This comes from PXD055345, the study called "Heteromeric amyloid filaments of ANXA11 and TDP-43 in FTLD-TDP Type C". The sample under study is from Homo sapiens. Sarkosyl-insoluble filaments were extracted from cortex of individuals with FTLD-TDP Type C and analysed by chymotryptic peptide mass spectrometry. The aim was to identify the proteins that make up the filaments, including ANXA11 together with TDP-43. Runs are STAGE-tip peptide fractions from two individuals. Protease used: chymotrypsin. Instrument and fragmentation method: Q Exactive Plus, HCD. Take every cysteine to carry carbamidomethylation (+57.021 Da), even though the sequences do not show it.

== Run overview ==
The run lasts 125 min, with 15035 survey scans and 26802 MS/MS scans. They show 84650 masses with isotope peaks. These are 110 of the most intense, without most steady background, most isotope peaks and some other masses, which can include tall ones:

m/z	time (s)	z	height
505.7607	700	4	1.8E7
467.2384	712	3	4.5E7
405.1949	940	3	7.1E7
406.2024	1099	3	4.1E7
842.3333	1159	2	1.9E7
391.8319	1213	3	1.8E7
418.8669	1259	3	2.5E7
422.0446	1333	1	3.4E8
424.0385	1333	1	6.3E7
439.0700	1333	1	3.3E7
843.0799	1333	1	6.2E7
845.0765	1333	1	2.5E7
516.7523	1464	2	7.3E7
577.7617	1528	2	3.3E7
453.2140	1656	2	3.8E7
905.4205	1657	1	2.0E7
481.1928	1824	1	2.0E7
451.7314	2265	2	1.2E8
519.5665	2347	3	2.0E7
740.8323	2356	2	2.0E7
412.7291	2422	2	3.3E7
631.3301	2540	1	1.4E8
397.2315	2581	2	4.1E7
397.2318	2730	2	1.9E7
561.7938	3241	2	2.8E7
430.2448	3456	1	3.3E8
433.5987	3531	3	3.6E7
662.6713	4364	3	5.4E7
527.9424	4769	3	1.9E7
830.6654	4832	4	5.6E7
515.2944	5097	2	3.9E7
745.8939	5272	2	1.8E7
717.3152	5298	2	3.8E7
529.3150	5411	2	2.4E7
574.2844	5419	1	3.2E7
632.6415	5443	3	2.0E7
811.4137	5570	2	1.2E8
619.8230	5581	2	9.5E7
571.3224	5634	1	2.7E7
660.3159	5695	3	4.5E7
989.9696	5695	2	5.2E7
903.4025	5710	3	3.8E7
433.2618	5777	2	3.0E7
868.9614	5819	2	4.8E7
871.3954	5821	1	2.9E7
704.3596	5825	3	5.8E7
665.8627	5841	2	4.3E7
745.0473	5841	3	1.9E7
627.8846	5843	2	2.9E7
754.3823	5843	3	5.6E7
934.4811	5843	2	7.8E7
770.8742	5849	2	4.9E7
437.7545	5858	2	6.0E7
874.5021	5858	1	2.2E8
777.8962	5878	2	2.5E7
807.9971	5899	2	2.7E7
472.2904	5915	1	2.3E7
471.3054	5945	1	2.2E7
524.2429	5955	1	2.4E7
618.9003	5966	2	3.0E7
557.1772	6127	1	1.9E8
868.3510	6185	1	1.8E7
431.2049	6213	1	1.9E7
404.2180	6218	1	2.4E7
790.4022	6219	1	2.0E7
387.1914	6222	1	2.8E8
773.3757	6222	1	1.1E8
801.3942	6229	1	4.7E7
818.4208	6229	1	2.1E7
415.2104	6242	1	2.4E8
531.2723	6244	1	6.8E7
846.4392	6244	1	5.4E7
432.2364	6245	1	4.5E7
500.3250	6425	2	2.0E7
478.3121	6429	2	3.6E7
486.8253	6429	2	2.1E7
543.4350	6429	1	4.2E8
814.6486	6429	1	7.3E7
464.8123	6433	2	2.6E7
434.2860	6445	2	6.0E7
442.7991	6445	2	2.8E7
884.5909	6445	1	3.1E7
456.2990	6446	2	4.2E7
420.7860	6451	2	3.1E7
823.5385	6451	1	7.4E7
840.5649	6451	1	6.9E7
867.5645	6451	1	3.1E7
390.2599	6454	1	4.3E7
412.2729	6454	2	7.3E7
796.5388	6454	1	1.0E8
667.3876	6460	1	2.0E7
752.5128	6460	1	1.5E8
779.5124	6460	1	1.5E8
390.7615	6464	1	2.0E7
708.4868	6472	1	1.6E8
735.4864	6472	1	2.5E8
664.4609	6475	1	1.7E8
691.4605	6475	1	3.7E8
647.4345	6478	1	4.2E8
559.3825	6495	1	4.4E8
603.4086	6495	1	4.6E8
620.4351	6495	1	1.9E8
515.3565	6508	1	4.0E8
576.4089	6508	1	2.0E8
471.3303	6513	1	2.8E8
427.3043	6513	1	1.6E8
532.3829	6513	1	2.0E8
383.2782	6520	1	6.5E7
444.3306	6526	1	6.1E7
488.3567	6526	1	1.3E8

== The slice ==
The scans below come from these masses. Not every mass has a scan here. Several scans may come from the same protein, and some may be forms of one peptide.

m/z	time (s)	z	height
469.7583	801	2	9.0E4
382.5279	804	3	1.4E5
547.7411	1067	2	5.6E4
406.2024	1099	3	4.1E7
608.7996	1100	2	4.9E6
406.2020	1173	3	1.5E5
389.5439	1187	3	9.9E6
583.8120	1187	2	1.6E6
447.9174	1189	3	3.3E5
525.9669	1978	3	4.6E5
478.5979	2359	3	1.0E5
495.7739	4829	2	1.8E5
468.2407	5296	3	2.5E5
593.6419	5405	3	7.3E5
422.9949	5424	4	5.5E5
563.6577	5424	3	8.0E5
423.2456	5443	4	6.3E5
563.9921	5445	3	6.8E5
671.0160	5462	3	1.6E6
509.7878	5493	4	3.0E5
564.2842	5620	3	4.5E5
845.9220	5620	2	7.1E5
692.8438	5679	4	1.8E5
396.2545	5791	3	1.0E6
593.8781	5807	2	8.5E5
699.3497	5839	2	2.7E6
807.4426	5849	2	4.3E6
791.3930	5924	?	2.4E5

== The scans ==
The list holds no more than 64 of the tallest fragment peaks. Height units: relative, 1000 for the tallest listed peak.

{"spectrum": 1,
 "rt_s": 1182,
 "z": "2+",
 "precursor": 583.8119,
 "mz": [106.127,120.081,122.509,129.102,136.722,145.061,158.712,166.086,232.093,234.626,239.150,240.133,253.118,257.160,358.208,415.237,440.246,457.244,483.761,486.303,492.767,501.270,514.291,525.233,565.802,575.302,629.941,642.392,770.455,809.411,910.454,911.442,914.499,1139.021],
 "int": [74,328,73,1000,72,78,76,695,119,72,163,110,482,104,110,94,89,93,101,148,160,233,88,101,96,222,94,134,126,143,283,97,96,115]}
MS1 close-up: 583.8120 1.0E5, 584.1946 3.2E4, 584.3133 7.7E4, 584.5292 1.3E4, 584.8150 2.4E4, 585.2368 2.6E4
Possible sequences: {"KQTKGVGASGSF": 0.99}
Protein: Histone H1.0 (H1-0, P07305)
Marked peaks: {"Imm-F": 120.08, "SG internal": 145.06, "y1": 166.09, "SGS internal": 232.09, "b2-H2O": 239.15, "b2-NH3": 240.13, "y2": 253.12, "b2": 257.16, "b3": 358.21, "b4": 486.30, "b11^2+": 501.27, "y6": 525.23, "precursor-NH3^2+": 575.30, "b6": 642.39, "b8": 770.46, "y9": 809.41, "y10": 910.45, "b10": 914.50}

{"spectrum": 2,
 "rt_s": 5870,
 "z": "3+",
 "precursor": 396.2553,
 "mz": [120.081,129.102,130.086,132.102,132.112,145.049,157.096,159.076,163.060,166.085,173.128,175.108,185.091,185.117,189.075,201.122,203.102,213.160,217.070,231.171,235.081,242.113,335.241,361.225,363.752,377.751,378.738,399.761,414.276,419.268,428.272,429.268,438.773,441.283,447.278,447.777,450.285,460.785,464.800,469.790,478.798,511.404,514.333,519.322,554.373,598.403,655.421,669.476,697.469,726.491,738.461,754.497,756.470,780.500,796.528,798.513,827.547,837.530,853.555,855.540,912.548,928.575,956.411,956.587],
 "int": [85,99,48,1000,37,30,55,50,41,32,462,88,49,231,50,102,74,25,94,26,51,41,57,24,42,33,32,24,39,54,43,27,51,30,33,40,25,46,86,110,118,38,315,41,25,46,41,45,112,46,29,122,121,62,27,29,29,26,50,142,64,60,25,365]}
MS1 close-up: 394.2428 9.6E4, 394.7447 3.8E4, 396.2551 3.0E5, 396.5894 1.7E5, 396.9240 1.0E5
Possible sequences: {"SIKRLVTTGVL": 0.99}
Protein: Histone H1.0 (H1-0, P07305)
Marked peaks: {"GV-CO internal": 129.10, "y1": 132.10, "GV internal": 157.10, "TG internal": 159.08, "a2": 173.13, "TT-CO internal": 175.11, "TT-H2O internal": 185.09, "b2": 201.12, "TT internal": 203.10, "y2-H2O": 213.16, "y2": 231.17, "b7^2+": 399.76, "b8-H2O^2+": 441.28, "b8^2+": 450.29, "b9-H2O^2+": 469.79, "b9^2+": 478.80, "b10-H2O^2+": 519.32, "b5": 598.40, "a6": 669.48, "b6": 697.47, "b7-H2O": 780.50, "b7": 798.51, "b9": 956.59}

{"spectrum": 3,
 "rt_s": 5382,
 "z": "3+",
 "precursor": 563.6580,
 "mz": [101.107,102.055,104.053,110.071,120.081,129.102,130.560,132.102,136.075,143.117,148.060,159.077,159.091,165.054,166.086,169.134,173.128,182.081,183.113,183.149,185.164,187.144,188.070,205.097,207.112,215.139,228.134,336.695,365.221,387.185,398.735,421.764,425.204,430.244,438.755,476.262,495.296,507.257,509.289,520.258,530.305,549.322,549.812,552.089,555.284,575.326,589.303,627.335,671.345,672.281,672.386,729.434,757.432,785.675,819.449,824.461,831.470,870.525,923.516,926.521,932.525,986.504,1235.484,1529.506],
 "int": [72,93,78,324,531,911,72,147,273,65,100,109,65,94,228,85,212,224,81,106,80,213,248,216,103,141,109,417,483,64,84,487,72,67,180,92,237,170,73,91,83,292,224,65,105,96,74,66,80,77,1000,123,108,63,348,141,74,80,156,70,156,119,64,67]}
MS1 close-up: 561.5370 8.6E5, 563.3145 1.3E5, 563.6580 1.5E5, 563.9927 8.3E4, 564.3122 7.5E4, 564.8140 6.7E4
Possible sequences: {"SRSAKAGVIFPVGRML": 0.90}
Protein: Core histone macro-H2A.1 (MACROH2A1, O75367)
Marked peaks: {"Imm-K": 101.11, "Imm-M": 104.05, "Imm-F": 120.08, "y1": 132.10, "AGV internal": 228.13, "y6^2+": 336.70, "y4": 476.26, "b10^2+": 509.29, "b5": 530.31, "y5": 575.33, "y6": 672.39, "a8": 729.43, "b8": 757.43, "y7": 819.45, "b9": 870.53, "y8": 932.53}

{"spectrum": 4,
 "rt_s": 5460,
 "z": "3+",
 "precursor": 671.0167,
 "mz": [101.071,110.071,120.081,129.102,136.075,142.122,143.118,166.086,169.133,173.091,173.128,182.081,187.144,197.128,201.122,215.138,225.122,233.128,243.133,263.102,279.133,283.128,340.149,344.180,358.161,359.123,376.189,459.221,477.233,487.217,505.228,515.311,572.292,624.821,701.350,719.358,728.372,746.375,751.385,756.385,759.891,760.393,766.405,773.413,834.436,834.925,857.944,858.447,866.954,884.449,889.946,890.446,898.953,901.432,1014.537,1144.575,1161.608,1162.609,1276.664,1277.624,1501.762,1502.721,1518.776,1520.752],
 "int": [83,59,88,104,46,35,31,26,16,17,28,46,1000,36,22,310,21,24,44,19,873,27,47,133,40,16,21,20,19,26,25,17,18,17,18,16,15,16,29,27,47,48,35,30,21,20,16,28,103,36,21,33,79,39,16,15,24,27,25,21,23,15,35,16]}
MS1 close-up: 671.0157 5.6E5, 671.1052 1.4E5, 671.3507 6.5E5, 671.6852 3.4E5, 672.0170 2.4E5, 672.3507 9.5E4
Possible sequences: {"TIEIDFLQKKSIDSNPY": 0.90}
Protein: Vesicle-fusing ATPase (NSF, P46459)
Marked peaks: {"Imm-Q": 101.07, "Imm-F": 120.08, "Imm-Y": 136.08, "SI-CO internal": 173.13, "y1": 182.08, "a2": 187.14, "b2-H2O": 197.13, "SI internal": 201.12, "b2": 215.14, "IE-H2O internal": 225.12, "IE internal": 243.13, "DF internal": 263.10, "y2": 279.13, "EID-H2O internal": 340.15, "b3": 344.18, "EID internal": 358.16, "IDF internal": 376.19, "EIDF internal": 505.23, "b5": 572.29, "b6-H2O": 701.35, "b6": 719.36, "y14^2+": 834.44, "b15-H2O^2+": 857.94, "b15-NH3^2+": 858.45, "b15^2+": 866.95, "y15-H2O^2+": 889.95, "y15-NH3^2+": 890.45, "y15^2+": 898.95}

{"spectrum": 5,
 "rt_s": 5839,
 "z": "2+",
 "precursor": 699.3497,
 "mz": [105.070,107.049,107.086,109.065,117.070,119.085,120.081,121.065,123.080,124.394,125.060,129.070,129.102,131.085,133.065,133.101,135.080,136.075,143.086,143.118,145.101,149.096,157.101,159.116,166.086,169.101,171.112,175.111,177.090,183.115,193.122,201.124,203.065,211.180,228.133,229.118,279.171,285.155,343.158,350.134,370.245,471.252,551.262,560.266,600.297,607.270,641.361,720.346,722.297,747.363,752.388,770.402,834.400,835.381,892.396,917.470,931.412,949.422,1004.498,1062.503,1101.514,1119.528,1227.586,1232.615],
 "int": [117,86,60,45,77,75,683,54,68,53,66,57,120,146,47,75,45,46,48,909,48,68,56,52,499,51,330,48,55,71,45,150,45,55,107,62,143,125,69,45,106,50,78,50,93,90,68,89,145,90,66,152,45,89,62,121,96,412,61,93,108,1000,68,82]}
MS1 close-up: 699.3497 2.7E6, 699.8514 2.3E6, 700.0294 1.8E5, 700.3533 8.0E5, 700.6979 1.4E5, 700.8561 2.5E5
Possible sequences: {"GIGGLDKEFSDIF": 0.99}
Protein: Vesicle-fusing ATPase (NSF, P46459)
Marked peaks: {"Imm-F": 120.08, "a2": 143.12, "y1": 166.09, "b2": 171.11, "LD-CO internal": 201.12, "SD internal": 203.07, "b3": 228.13, "LD internal": 229.12, "y2": 279.17, "b4": 285.16, "GGLD internal": 343.16, "FSD internal": 350.13, "b11-H2O^2+": 551.26, "b11^2+": 560.27, "b7": 641.36, "b8-H2O": 752.39, "b8": 770.40, "b9": 917.47, "b10": 1004.50, "b11-H2O": 1101.51, "b11": 1119.53, "y11": 1227.59, "b12": 1232.62}

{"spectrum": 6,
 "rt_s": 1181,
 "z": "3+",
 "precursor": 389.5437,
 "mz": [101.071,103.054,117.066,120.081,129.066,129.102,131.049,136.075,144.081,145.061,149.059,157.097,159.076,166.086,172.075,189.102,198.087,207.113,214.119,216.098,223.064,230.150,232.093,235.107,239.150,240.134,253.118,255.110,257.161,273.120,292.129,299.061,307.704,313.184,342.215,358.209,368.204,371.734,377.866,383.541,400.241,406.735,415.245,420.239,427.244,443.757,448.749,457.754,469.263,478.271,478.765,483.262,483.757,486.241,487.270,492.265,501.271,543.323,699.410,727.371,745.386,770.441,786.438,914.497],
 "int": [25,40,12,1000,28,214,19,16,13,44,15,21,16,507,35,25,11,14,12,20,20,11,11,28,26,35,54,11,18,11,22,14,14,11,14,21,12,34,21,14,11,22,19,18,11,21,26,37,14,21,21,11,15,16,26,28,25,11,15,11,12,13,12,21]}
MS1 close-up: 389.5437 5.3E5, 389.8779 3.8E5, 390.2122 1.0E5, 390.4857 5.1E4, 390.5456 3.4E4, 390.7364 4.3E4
The same neutral mass as scan 1, in a different charge state and at about the same time. Shared peaks include scan 1's b2, b3, b8, b10, b11^2+, y1 and y2.
Possible sequences: {"KQTKGVGASGSF": 0.99}
Protein: Histone H1.0 (H1-0, P07305)
Marked peaks: {"Imm-Q": 101.07, "SG-CO internal": 117.07, "b2-H2O^2+": 120.08, "GA internal": 129.07, "GV-CO internal": 129.10, "SG internal": 145.06, "GV internal": 157.10, "AS internal": 159.08, "y1": 166.09, "GAS-H2O internal": 198.09, "GVG internal": 214.12, "GAS internal": 216.10, "TK internal": 230.15, "SGS internal": 232.09, "y2-H2O": 235.11, "b2-H2O": 239.15, "b2-NH3": 240.13, "y2": 253.12, "b2": 257.16, "GASG internal": 273.12, "y3-H2O": 292.13, "b6-NH3^2+": 313.18, "KGVG internal": 342.22, "b3": 358.21, "precursor-H2O^3+": 383.54, "b9-H2O^2+": 420.24, "b10-H2O^2+": 448.75, "b10^2+": 457.75, "b11-H2O^2+": 492.27, "b11^2+": 501.27, "b5": 543.32, "b7": 699.41, "b8": 770.44, "b10": 914.50}

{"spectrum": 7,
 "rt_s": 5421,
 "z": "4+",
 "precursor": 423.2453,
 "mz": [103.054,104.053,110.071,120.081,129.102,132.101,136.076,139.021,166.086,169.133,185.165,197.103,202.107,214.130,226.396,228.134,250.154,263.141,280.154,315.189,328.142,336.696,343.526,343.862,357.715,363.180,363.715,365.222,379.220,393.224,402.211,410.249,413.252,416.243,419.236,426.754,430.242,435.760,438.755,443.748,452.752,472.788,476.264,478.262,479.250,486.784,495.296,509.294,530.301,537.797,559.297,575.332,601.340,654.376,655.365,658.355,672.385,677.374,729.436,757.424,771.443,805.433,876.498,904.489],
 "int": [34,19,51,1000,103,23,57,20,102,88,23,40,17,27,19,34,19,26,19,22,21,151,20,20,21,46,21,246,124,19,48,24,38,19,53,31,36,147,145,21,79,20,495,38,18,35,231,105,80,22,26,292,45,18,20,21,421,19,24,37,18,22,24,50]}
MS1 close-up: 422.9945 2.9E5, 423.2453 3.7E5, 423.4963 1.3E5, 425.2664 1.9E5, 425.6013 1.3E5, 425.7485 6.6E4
Possible sequences: {"SRSAKAGVIFPVGRML with an M+1 precursor": 0.90}
Protein: Core histone macro-H2A.1 (MACROH2A1, O75367)
Marked peaks: {"Imm-M": 104.05, "Imm-F": 120.08, "y1": 132.10, "GR internal": 214.13, "AGV internal": 228.13, "y2": 263.14, "y6^2+": 336.70, "b8^2+": 379.22, "b4": 402.21, "PVGR internal": 410.25, "b9-H2O^2+": 426.75, "b9^2+": 435.76, "y4": 476.26, "b10^2+": 509.29, "b5": 530.30, "y5": 575.33, "b6": 601.34, "b7": 658.36, "y6": 672.39, "a8": 729.44, "b8": 757.42}

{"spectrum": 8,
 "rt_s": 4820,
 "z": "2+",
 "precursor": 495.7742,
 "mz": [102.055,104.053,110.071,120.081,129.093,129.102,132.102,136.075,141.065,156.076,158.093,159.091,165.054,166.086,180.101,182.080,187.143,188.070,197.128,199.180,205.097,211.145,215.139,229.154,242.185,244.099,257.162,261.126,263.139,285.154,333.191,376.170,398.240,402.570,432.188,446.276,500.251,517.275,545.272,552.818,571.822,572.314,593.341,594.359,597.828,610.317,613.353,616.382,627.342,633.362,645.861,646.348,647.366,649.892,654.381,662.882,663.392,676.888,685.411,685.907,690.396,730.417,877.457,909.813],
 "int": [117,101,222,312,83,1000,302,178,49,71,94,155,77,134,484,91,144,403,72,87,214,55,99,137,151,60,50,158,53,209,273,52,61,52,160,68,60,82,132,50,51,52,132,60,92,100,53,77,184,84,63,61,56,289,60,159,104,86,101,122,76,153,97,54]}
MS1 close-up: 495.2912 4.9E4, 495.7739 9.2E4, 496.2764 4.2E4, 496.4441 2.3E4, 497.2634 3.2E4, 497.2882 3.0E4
Possible sequences: {"IM[+15.9949]NGIIKW": 0.99}
Protein: Vesicle-fusing ATPase (NSF, P46459)
Marked peaks: {"Imm-M": 104.05, "Imm-W": 159.09, "b2-CH4SO": 197.13, "y1": 205.10, "b2": 261.13, "y2": 333.19, "b4": 432.19, "y3": 446.28, "a5": 517.28, "b5": 545.27, "b6-CH4SO": 594.36, "y5": 616.38, "y6": 730.42, "y7": 877.46}

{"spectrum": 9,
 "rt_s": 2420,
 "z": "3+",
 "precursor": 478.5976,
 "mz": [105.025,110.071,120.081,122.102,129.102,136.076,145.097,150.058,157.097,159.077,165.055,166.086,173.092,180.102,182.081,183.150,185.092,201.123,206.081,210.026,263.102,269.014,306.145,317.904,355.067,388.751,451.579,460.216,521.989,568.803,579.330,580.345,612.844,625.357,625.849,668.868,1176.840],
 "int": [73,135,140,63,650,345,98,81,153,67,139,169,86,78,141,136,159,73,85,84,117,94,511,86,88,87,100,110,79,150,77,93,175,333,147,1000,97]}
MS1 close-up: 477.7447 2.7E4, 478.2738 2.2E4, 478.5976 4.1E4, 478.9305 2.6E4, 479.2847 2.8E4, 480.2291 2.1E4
Possible sequences: none found

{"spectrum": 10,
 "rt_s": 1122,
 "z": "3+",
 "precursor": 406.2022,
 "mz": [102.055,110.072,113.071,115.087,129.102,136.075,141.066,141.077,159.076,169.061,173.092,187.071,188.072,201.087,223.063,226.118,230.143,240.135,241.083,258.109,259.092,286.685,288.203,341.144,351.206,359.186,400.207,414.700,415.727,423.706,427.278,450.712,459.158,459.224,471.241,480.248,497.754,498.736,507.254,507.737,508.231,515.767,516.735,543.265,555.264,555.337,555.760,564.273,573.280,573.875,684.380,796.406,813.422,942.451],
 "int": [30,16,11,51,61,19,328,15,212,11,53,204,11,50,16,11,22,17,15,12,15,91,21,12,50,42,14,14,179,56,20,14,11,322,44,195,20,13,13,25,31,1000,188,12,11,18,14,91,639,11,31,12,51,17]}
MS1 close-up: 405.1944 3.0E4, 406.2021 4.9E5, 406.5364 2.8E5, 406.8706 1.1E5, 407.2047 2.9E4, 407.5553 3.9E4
Possible sequences: {"ADAEEEQRRL": 0.99}
Protein: Vesicle-fusing ATPase (NSF, P46459)
Marked peaks: {"Imm-E": 102.06, "a2": 159.08, "b2-H2O": 169.06, "AE-CO internal": 173.09, "b2": 187.07, "AE internal": 201.09, "EE-H2O internal": 241.08, "b3": 258.11, "EE internal": 259.09, "y4^2+": 286.69, "y2": 288.20, "y5^2+": 351.21, "y6^2+": 415.73, "y3-NH3": 427.28, "y7-H2O^2+": 471.24, "y7^2+": 480.25, "y8-NH3^2+": 507.25, "y8^2+": 515.77, "y4-NH3": 555.34, "y9-H2O^2+": 564.27, "y9^2+": 573.28, "y5-NH3": 684.38, "y6-NH3": 813.42}

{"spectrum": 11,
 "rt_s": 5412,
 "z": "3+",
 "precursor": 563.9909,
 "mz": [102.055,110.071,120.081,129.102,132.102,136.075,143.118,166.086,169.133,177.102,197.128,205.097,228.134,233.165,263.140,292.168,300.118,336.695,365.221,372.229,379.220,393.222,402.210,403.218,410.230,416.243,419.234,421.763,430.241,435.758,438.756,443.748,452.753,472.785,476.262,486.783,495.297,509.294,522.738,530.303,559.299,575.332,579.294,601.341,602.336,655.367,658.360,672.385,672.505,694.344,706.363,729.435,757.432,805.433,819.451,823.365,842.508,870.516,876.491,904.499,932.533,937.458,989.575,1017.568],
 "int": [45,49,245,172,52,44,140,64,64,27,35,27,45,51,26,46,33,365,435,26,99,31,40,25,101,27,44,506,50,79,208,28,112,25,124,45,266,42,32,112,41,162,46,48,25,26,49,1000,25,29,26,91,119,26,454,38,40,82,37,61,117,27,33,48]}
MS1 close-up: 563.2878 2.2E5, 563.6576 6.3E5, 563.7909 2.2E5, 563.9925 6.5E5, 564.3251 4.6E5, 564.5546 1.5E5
Possible sequences: {"SRSAKAGVIFPVGRML with an M+1 precursor": 0.90}
Protein: Core histone macro-H2A.1 (MACROH2A1, O75367)
Marked peaks: {"Imm-F": 120.08, "y1": 132.10, "PV-CO internal": 169.13, "PV internal": 197.13, "AGV internal": 228.13, "y2": 263.14, "b6-H2O^2+": 292.17, "y6^2+": 336.70, "b8^2+": 379.22, "b4": 402.21, "y7^2+": 410.23, "b9^2+": 435.76, "y4": 476.26, "b10^2+": 509.29, "b5": 530.30, "y5": 575.33, "b6": 601.34, "y6-NH3": 655.37, "b7": 658.36, "y6": 672.39, "a8": 729.44, "b8": 757.43, "y7": 819.45, "b9": 870.52, "y8": 932.53, "b10": 1017.57}

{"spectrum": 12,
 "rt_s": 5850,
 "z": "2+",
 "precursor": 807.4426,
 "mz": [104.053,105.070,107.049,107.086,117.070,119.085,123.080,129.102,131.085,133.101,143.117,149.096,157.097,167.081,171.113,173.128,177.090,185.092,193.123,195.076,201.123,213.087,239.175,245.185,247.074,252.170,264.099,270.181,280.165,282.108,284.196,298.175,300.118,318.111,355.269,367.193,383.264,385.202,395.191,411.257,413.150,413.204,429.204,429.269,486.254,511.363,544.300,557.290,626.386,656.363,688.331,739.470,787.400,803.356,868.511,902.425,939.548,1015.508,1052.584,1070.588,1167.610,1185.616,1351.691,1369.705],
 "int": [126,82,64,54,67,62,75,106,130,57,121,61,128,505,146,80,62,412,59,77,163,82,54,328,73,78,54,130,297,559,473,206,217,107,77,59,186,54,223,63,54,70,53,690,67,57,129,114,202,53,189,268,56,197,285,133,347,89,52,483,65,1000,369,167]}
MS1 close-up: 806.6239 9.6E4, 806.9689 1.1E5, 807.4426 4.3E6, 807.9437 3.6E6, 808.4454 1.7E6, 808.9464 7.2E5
Possible sequences: {"GLLVKDIEAMDPSIL": 0.99}
Protein: Vesicle-fusing ATPase (NSF, P46459)
Marked peaks: {"Imm-M": 104.05, "a2": 143.12, "PS-CO internal": 157.10, "PS-H2O internal": 167.08, "b2": 171.11, "SI-CO internal": 173.13, "PS internal": 185.09, "SI internal": 201.12, "DP internal": 213.09, "y2": 245.19, "MD internal": 247.07, "PSI-H2O internal": 280.17, "DPS-H2O internal": 282.11, "b3": 284.20, "PSI internal": 298.18, "DPS internal": 300.12, "AMD internal": 318.11, "a4": 355.27, "b4": 383.26, "y4-H2O": 411.26, "DPSI internal": 413.20, "y4": 429.27, "KDIE internal": 486.25, "b5": 511.36, "y5": 544.30, "b6": 626.39, "b7": 739.47, "b8": 868.51, "b9": 939.55, "b10-H2O": 1052.58, "b10": 1070.59, "b11-H2O": 1167.61, "b11": 1185.62, "b13-H2O": 1351.69, "b13": 1369.71}

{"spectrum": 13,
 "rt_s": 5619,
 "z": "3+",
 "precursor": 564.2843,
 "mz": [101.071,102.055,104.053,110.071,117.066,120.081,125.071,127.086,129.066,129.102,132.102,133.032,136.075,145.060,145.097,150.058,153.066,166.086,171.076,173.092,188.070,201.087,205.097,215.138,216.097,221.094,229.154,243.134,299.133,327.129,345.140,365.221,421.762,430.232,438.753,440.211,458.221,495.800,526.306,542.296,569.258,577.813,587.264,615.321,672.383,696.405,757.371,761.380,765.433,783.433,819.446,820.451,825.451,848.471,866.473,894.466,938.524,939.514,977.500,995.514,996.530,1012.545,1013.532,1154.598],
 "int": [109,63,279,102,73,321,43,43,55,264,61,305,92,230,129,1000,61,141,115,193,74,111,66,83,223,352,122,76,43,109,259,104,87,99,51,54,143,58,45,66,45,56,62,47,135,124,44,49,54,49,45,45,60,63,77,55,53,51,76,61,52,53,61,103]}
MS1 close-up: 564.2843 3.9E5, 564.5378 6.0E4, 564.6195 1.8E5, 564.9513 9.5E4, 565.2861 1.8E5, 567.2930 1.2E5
Possible sequences: {"SGAELEGLVRAAQSTAM": 0.99}
Protein: Vesicle-fusing ATPase (NSF, P46459)
Marked peaks: {"Imm-Q": 101.07, "Imm-E": 102.06, "Imm-M": 104.05, "a2": 117.07, "GA internal": 129.07, "b2": 145.06, "TA-CO internal": 145.10, "y1": 150.06, "TA internal": 173.09, "AE internal": 201.09, "EL-CO internal": 215.14, "b3": 216.10, "y2": 221.09, "EL internal": 243.13, "b4-H2O": 327.13, "b4": 345.14, "a5": 430.23, "b5-H2O": 440.21, "b5": 458.22, "b11^2+": 542.30, "b6-H2O": 569.26, "b12^2+": 577.81, "b6": 587.26, "b8": 757.37, "b10-NH3": 995.51, "b10": 1012.55, "b12": 1154.60}

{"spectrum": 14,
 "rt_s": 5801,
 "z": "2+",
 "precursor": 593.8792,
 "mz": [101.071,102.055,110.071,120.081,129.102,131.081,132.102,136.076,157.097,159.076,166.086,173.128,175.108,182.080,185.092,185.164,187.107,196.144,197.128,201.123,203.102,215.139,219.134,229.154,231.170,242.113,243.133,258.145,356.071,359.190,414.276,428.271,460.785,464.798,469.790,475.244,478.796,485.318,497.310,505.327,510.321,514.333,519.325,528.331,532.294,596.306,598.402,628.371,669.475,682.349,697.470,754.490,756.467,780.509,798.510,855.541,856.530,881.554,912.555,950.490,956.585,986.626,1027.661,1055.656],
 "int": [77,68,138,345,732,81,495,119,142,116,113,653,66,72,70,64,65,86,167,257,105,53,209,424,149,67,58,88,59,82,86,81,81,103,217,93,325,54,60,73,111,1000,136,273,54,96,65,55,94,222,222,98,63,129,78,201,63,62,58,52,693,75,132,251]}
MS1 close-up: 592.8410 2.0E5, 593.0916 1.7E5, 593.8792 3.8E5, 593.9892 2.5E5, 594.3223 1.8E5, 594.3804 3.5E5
The same neutral mass as scan 2, in a different charge state. The peaks in common include that scan's b2, b5, b6, b9, b9^2+, y1 and y2.
Possible sequences: {"SIKRLVTTGVL": 0.98}
Protein: Histone H1.0 (H1-0, P07305)
Marked peaks: {"y1": 132.10, "a2": 173.13, "b2": 201.12, "y2": 231.17, "TGV internal": 258.15, "VTTG internal": 359.19, "b9-H2O^2+": 469.79, "b9^2+": 478.80, "b4": 485.32, "b10-H2O^2+": 519.33, "b10^2+": 528.33, "b5": 598.40, "a6": 669.48, "b6": 697.47, "b7-H2O": 780.51, "b8-H2O": 881.55, "b9": 956.59, "y9": 986.63, "a10": 1027.66, "b10": 1055.66}

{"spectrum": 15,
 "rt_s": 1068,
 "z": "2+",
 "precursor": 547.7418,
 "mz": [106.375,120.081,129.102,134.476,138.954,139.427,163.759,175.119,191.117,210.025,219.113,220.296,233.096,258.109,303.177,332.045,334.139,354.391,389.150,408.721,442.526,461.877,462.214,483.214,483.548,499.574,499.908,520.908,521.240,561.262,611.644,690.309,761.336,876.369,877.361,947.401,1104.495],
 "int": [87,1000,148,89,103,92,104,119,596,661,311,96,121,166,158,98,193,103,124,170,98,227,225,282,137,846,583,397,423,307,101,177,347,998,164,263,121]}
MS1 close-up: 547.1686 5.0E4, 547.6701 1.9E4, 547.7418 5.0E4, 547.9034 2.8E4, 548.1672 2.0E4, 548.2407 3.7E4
Possible sequences: {"FADAEEEQR": 0.99}
Protein: Vesicle-fusing ATPase (NSF, P46459)
Marked peaks: {"Imm-F": 120.08, "y1": 175.12, "a2": 191.12, "b2": 219.11, "EQ internal": 258.11, "y2": 303.18, "b3": 334.14, "y4": 561.26, "y5": 690.31, "y6": 761.34, "y7": 876.37, "y8": 947.40}

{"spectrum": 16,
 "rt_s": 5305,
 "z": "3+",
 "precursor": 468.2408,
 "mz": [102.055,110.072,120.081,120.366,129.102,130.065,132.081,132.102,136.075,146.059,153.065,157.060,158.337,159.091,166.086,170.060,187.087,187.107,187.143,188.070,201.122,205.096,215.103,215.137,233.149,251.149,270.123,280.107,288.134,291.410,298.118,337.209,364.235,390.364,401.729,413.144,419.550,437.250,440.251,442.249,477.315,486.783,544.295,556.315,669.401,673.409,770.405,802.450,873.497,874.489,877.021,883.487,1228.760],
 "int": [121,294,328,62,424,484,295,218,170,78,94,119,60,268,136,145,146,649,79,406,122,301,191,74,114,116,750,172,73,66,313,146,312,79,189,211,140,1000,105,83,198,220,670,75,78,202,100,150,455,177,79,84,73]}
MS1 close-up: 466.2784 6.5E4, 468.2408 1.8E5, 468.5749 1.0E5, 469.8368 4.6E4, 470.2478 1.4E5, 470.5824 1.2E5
Possible sequences: {"EWDVAEARKIW": 0.99}
Protein: Elongation factor 2 (EEF2, P13639)
Marked peaks: {"a1": 102.06, "Imm-W": 159.09, "y1-H2O": 187.09, "y1": 205.10, "a2": 288.13, "b2-H2O": 298.12, "y5^2+": 337.21, "y6^2+": 401.73, "b3-H2O": 413.14, "y7^2+": 437.25, "y8^2+": 486.78, "y9^2+": 544.30, "y5": 673.41, "y6": 802.45, "y7": 873.50}

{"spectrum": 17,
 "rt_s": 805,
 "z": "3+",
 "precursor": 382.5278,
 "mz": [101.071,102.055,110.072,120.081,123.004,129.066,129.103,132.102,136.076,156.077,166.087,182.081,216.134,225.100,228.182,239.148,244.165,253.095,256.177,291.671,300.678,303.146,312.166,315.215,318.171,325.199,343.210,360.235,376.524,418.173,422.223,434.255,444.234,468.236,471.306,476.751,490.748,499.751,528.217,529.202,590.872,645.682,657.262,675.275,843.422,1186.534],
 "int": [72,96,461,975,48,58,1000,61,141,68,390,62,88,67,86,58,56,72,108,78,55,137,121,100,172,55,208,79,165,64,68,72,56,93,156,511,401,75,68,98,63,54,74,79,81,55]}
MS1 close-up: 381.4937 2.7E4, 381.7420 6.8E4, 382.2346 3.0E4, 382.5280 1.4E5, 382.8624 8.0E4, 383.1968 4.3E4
Possible sequences: {"RVSKEQDHF": 0.99}
Protein: Beta-adducin (ADD2, P35612)
Marked peaks: {"Imm-Q": 101.07, "Imm-E": 102.06, "Imm-H": 110.07, "b2-NH3^2+": 120.08, "y1": 166.09, "SK internal": 216.13, "DH-CO internal": 225.10, "a2": 228.18, "b2-NH3": 239.15, "DH internal": 253.10, "b2": 256.18, "b5-H2O^2+": 291.67, "b5^2+": 300.68, "y2": 303.15, "a3": 315.22, "b3-H2O": 325.20, "b3": 343.21, "precursor-H2O^3+": 376.52, "y3": 418.17, "b7^2+": 422.22, "b4": 471.31, "b8^2+": 490.75, "y4-H2O": 528.22, "y4-NH3": 529.20, "y5-H2O": 657.26, "y5": 675.28}

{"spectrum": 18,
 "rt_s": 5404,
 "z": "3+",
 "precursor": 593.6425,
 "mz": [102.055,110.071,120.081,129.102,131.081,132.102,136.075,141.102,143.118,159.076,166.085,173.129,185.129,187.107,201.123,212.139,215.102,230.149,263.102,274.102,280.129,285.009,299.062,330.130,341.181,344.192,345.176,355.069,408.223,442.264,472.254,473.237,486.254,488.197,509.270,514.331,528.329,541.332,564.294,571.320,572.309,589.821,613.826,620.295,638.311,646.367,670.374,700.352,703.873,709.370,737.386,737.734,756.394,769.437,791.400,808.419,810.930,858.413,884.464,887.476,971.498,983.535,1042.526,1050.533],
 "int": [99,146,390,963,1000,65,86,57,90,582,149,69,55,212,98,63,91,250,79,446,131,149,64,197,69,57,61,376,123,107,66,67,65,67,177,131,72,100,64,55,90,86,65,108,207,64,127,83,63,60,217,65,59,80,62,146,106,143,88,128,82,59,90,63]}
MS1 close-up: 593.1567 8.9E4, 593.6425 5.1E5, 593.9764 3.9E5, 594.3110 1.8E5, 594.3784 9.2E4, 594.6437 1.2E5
Possible sequences: {"SADVDIKELAVETKNF": 0.99}
Protein: Vesicle-fusing ATPase (NSF, P46459)
Marked peaks: {"Imm-E": 102.06, "Imm-F": 120.08, "a2": 131.08, "b2": 159.08, "y1": 166.09, "LA internal": 185.13, "DV-CO internal": 187.11, "TK-H2O internal": 212.14, "DV internal": 215.10, "TK internal": 230.15, "y2-NH3": 263.10, "b3": 274.10, "y2": 280.13, "DVD internal": 330.13, "TKN internal": 344.19, "y3": 408.22, "KELA internal": 442.26, "ETKN internal": 473.24, "b9^2+": 486.25, "b5": 488.20, "y4": 509.27, "y10^2+": 589.82, "y5-H2O": 620.30, "y5": 638.31, "y11^2+": 646.37, "y12^2+": 703.87, "y6": 737.39, "y7-NH3": 791.40, "y7": 808.42, "y14^2+": 810.93, "b8": 858.41, "b9": 971.50, "b10": 1042.53, "y9": 1050.53}

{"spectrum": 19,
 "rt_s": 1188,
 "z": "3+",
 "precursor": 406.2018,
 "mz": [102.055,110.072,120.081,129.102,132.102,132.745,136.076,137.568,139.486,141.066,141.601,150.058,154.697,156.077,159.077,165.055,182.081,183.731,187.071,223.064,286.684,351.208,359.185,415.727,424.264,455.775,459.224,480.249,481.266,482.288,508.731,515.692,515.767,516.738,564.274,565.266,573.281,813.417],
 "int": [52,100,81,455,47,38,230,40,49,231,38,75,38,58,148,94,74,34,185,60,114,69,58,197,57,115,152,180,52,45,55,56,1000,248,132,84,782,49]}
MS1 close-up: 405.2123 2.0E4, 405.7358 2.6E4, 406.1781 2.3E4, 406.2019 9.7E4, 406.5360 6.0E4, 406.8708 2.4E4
Same precursor as scan 10. Recurring here: scan 10's b2, y4^2+, y5^2+, y6^2+, y7^2+, y8^2+ and y9^2+.
Possible sequences: {"ADAEEEQRRL": 0.99}
Protein: Vesicle-fusing ATPase (NSF, P46459)
Marked peaks: {"Imm-E": 102.06, "y1": 132.10, "a2": 159.08, "b2": 187.07, "y4^2+": 286.68, "y5^2+": 351.21, "y6^2+": 415.73, "y7^2+": 480.25, "y8^2+": 515.77, "y9-H2O^2+": 564.27, "y9^2+": 573.28, "y6-NH3": 813.42}

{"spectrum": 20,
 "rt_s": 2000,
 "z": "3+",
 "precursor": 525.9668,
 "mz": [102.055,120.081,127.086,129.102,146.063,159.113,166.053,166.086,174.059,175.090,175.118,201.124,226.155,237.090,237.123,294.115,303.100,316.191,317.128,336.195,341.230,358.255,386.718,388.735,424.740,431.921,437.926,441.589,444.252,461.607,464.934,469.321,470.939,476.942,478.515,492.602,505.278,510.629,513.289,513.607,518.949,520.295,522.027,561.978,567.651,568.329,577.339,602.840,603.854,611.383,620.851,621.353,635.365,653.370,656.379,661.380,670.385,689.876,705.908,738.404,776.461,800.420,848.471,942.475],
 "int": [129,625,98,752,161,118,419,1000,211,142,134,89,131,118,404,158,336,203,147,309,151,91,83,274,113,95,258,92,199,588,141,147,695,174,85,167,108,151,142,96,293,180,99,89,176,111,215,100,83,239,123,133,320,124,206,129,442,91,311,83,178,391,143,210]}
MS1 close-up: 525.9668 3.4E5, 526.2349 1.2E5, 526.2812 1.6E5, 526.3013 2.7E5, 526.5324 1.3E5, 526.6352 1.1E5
Possible sequences: {"RLAKSDEPKKSVAF": 0.99}
Protein: Histone H1.0 (H1-0, P07305)
Marked peaks: {"Imm-E": 102.06, "Imm-F": 120.08, "b2-NH3^2+": 127.09, "y1": 166.09, "y2": 237.12, "y3": 336.20, "b3": 341.23, "y7^2+": 388.74, "y8-H2O^2+": 444.25, "b4": 469.32, "b9^2+": 513.29, "precursor-NH3^3+": 520.30, "b10-H2O^2+": 568.33, "b10^2+": 577.34, "PKKSVA internal": 611.38, "b11^2+": 620.85, "b11^2+ isotope": 621.35, "b6-H2O": 653.37, "b12-H2O^2+": 661.38, "b12^2+": 670.39, "b13^2+": 705.91, "y7": 776.46, "b7": 800.42}

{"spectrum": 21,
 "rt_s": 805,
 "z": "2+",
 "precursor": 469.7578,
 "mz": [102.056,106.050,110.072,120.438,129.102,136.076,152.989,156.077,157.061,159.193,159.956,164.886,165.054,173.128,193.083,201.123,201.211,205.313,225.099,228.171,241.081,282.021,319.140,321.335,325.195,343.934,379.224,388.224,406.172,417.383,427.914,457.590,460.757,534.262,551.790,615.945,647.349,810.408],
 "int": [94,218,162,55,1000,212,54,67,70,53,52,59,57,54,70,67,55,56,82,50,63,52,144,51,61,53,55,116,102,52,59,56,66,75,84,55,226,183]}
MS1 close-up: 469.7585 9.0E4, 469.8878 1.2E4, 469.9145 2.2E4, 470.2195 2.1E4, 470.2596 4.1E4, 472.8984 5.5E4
Possible sequences: {"KYIKSHY": 0.99}
Protein: Histone H1.0 (H1-0, P07305)
Marked peaks: {"Imm-H": 110.07, "Imm-Y": 136.08, "y2": 319.14, "b6^2+": 379.22, "b3-NH3": 388.22, "y3": 406.17, "precursor-H2O^2+": 460.76, "y4": 534.26, "y5": 647.35, "y6": 810.41}

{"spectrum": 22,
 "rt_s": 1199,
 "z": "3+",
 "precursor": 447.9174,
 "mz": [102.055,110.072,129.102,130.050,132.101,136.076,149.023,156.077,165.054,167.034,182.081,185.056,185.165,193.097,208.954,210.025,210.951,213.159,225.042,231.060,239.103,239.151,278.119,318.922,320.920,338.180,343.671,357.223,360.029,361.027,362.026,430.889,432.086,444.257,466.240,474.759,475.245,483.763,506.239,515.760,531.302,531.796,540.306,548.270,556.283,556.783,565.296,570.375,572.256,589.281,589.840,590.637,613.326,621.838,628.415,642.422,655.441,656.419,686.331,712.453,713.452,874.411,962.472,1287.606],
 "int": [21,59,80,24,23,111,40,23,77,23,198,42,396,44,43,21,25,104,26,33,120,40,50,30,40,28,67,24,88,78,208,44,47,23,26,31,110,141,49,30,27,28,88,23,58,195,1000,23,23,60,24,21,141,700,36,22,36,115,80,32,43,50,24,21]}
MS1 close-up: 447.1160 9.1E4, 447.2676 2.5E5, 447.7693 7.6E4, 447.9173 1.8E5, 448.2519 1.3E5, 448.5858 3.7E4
Possible sequences: {"VIVRTSPNHRY": 0.99}
Protein: Vesicle-fusing ATPase (NSF, P46459)
Marked peaks: {"Imm-H": 110.07, "Imm-Y": 136.08, "y1": 182.08, "a2": 185.17, "b2": 213.16, "y2": 338.18, "y5^2+": 343.67, "VRT internal": 357.22, "VRTS internal": 444.26, "y3": 475.25, "y8^2+": 515.76, "y9-H2O^2+": 556.28, "y9-NH3^2+": 556.78, "y9^2+": 565.30, "y4-NH3": 572.26, "y4": 589.28, "y10-NH3^2+": 613.33, "y10^2+": 621.84, "a6": 628.42, "b6": 656.42, "y5": 686.33, "y7": 874.41}

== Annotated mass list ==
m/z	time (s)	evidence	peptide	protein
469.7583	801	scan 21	KYIKSHY	H1-0
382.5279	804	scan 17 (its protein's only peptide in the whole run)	RVSKEQDHF	ADD2 (rests on one peptide)
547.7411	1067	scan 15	FADAEEEQR	NSF
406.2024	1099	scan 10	ADAEEEQRRL	NSF
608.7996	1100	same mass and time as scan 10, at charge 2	ADAEEEQRRL	NSF
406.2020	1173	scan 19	ADAEEEQRRL	NSF
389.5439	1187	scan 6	KQTKGVGASGSF	H1-0
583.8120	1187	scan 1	KQTKGVGASGSF	H1-0
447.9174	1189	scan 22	VIVRTSPNHRY	NSF
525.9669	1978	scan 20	RLAKSDEPKKSVAF	H1-0
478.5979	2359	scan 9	unknown	-
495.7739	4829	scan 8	IM[+15.9949]NGIIKW	NSF
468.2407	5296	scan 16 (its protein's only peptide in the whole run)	EWDVAEARKIW	EEF2 (rests on one peptide)
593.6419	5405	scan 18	SADVDIKELAVETKNF	NSF
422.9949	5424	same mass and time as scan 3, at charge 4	SRSAKAGVIFPVGRML	MACROH2A1
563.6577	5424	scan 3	SRSAKAGVIFPVGRML	MACROH2A1
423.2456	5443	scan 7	SRSAKAGVIFPVGRML with an M+1 precursor	MACROH2A1
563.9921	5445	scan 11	SRSAKAGVIFPVGRML with an M+1 precursor	MACROH2A1
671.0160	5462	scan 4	TIEIDFLQKKSIDSNPY	NSF
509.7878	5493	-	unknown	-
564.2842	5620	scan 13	SGAELEGLVRAAQSTAM	NSF
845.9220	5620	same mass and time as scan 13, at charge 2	SGAELEGLVRAAQSTAM	NSF
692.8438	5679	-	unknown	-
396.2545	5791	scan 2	SIKRLVTTGVL	H1-0
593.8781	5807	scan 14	SIKRLVTTGVL	H1-0
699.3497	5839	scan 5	GIGGLDKEFSDIF	NSF
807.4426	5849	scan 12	GLLVKDIEAMDPSIL	NSF
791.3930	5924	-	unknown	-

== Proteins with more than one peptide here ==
- Scans 1, 2, 6, 14, 20 and 21: 4 peptides of Histone H1.0 (H1-0, P07305). These scans cover residues 52-58 and 71-107 of its 194 residues.
- Scans 4, 5, 8, 10, 12, 13, 15, 18, 19 and 22: 9 peptides of Vesicle-fusing ATPase (NSF, P46459). These scans cover residues 35-45, 96-112, 146-160, 219-231, 306-316, 421-453 and 503-510 of its 744 residues.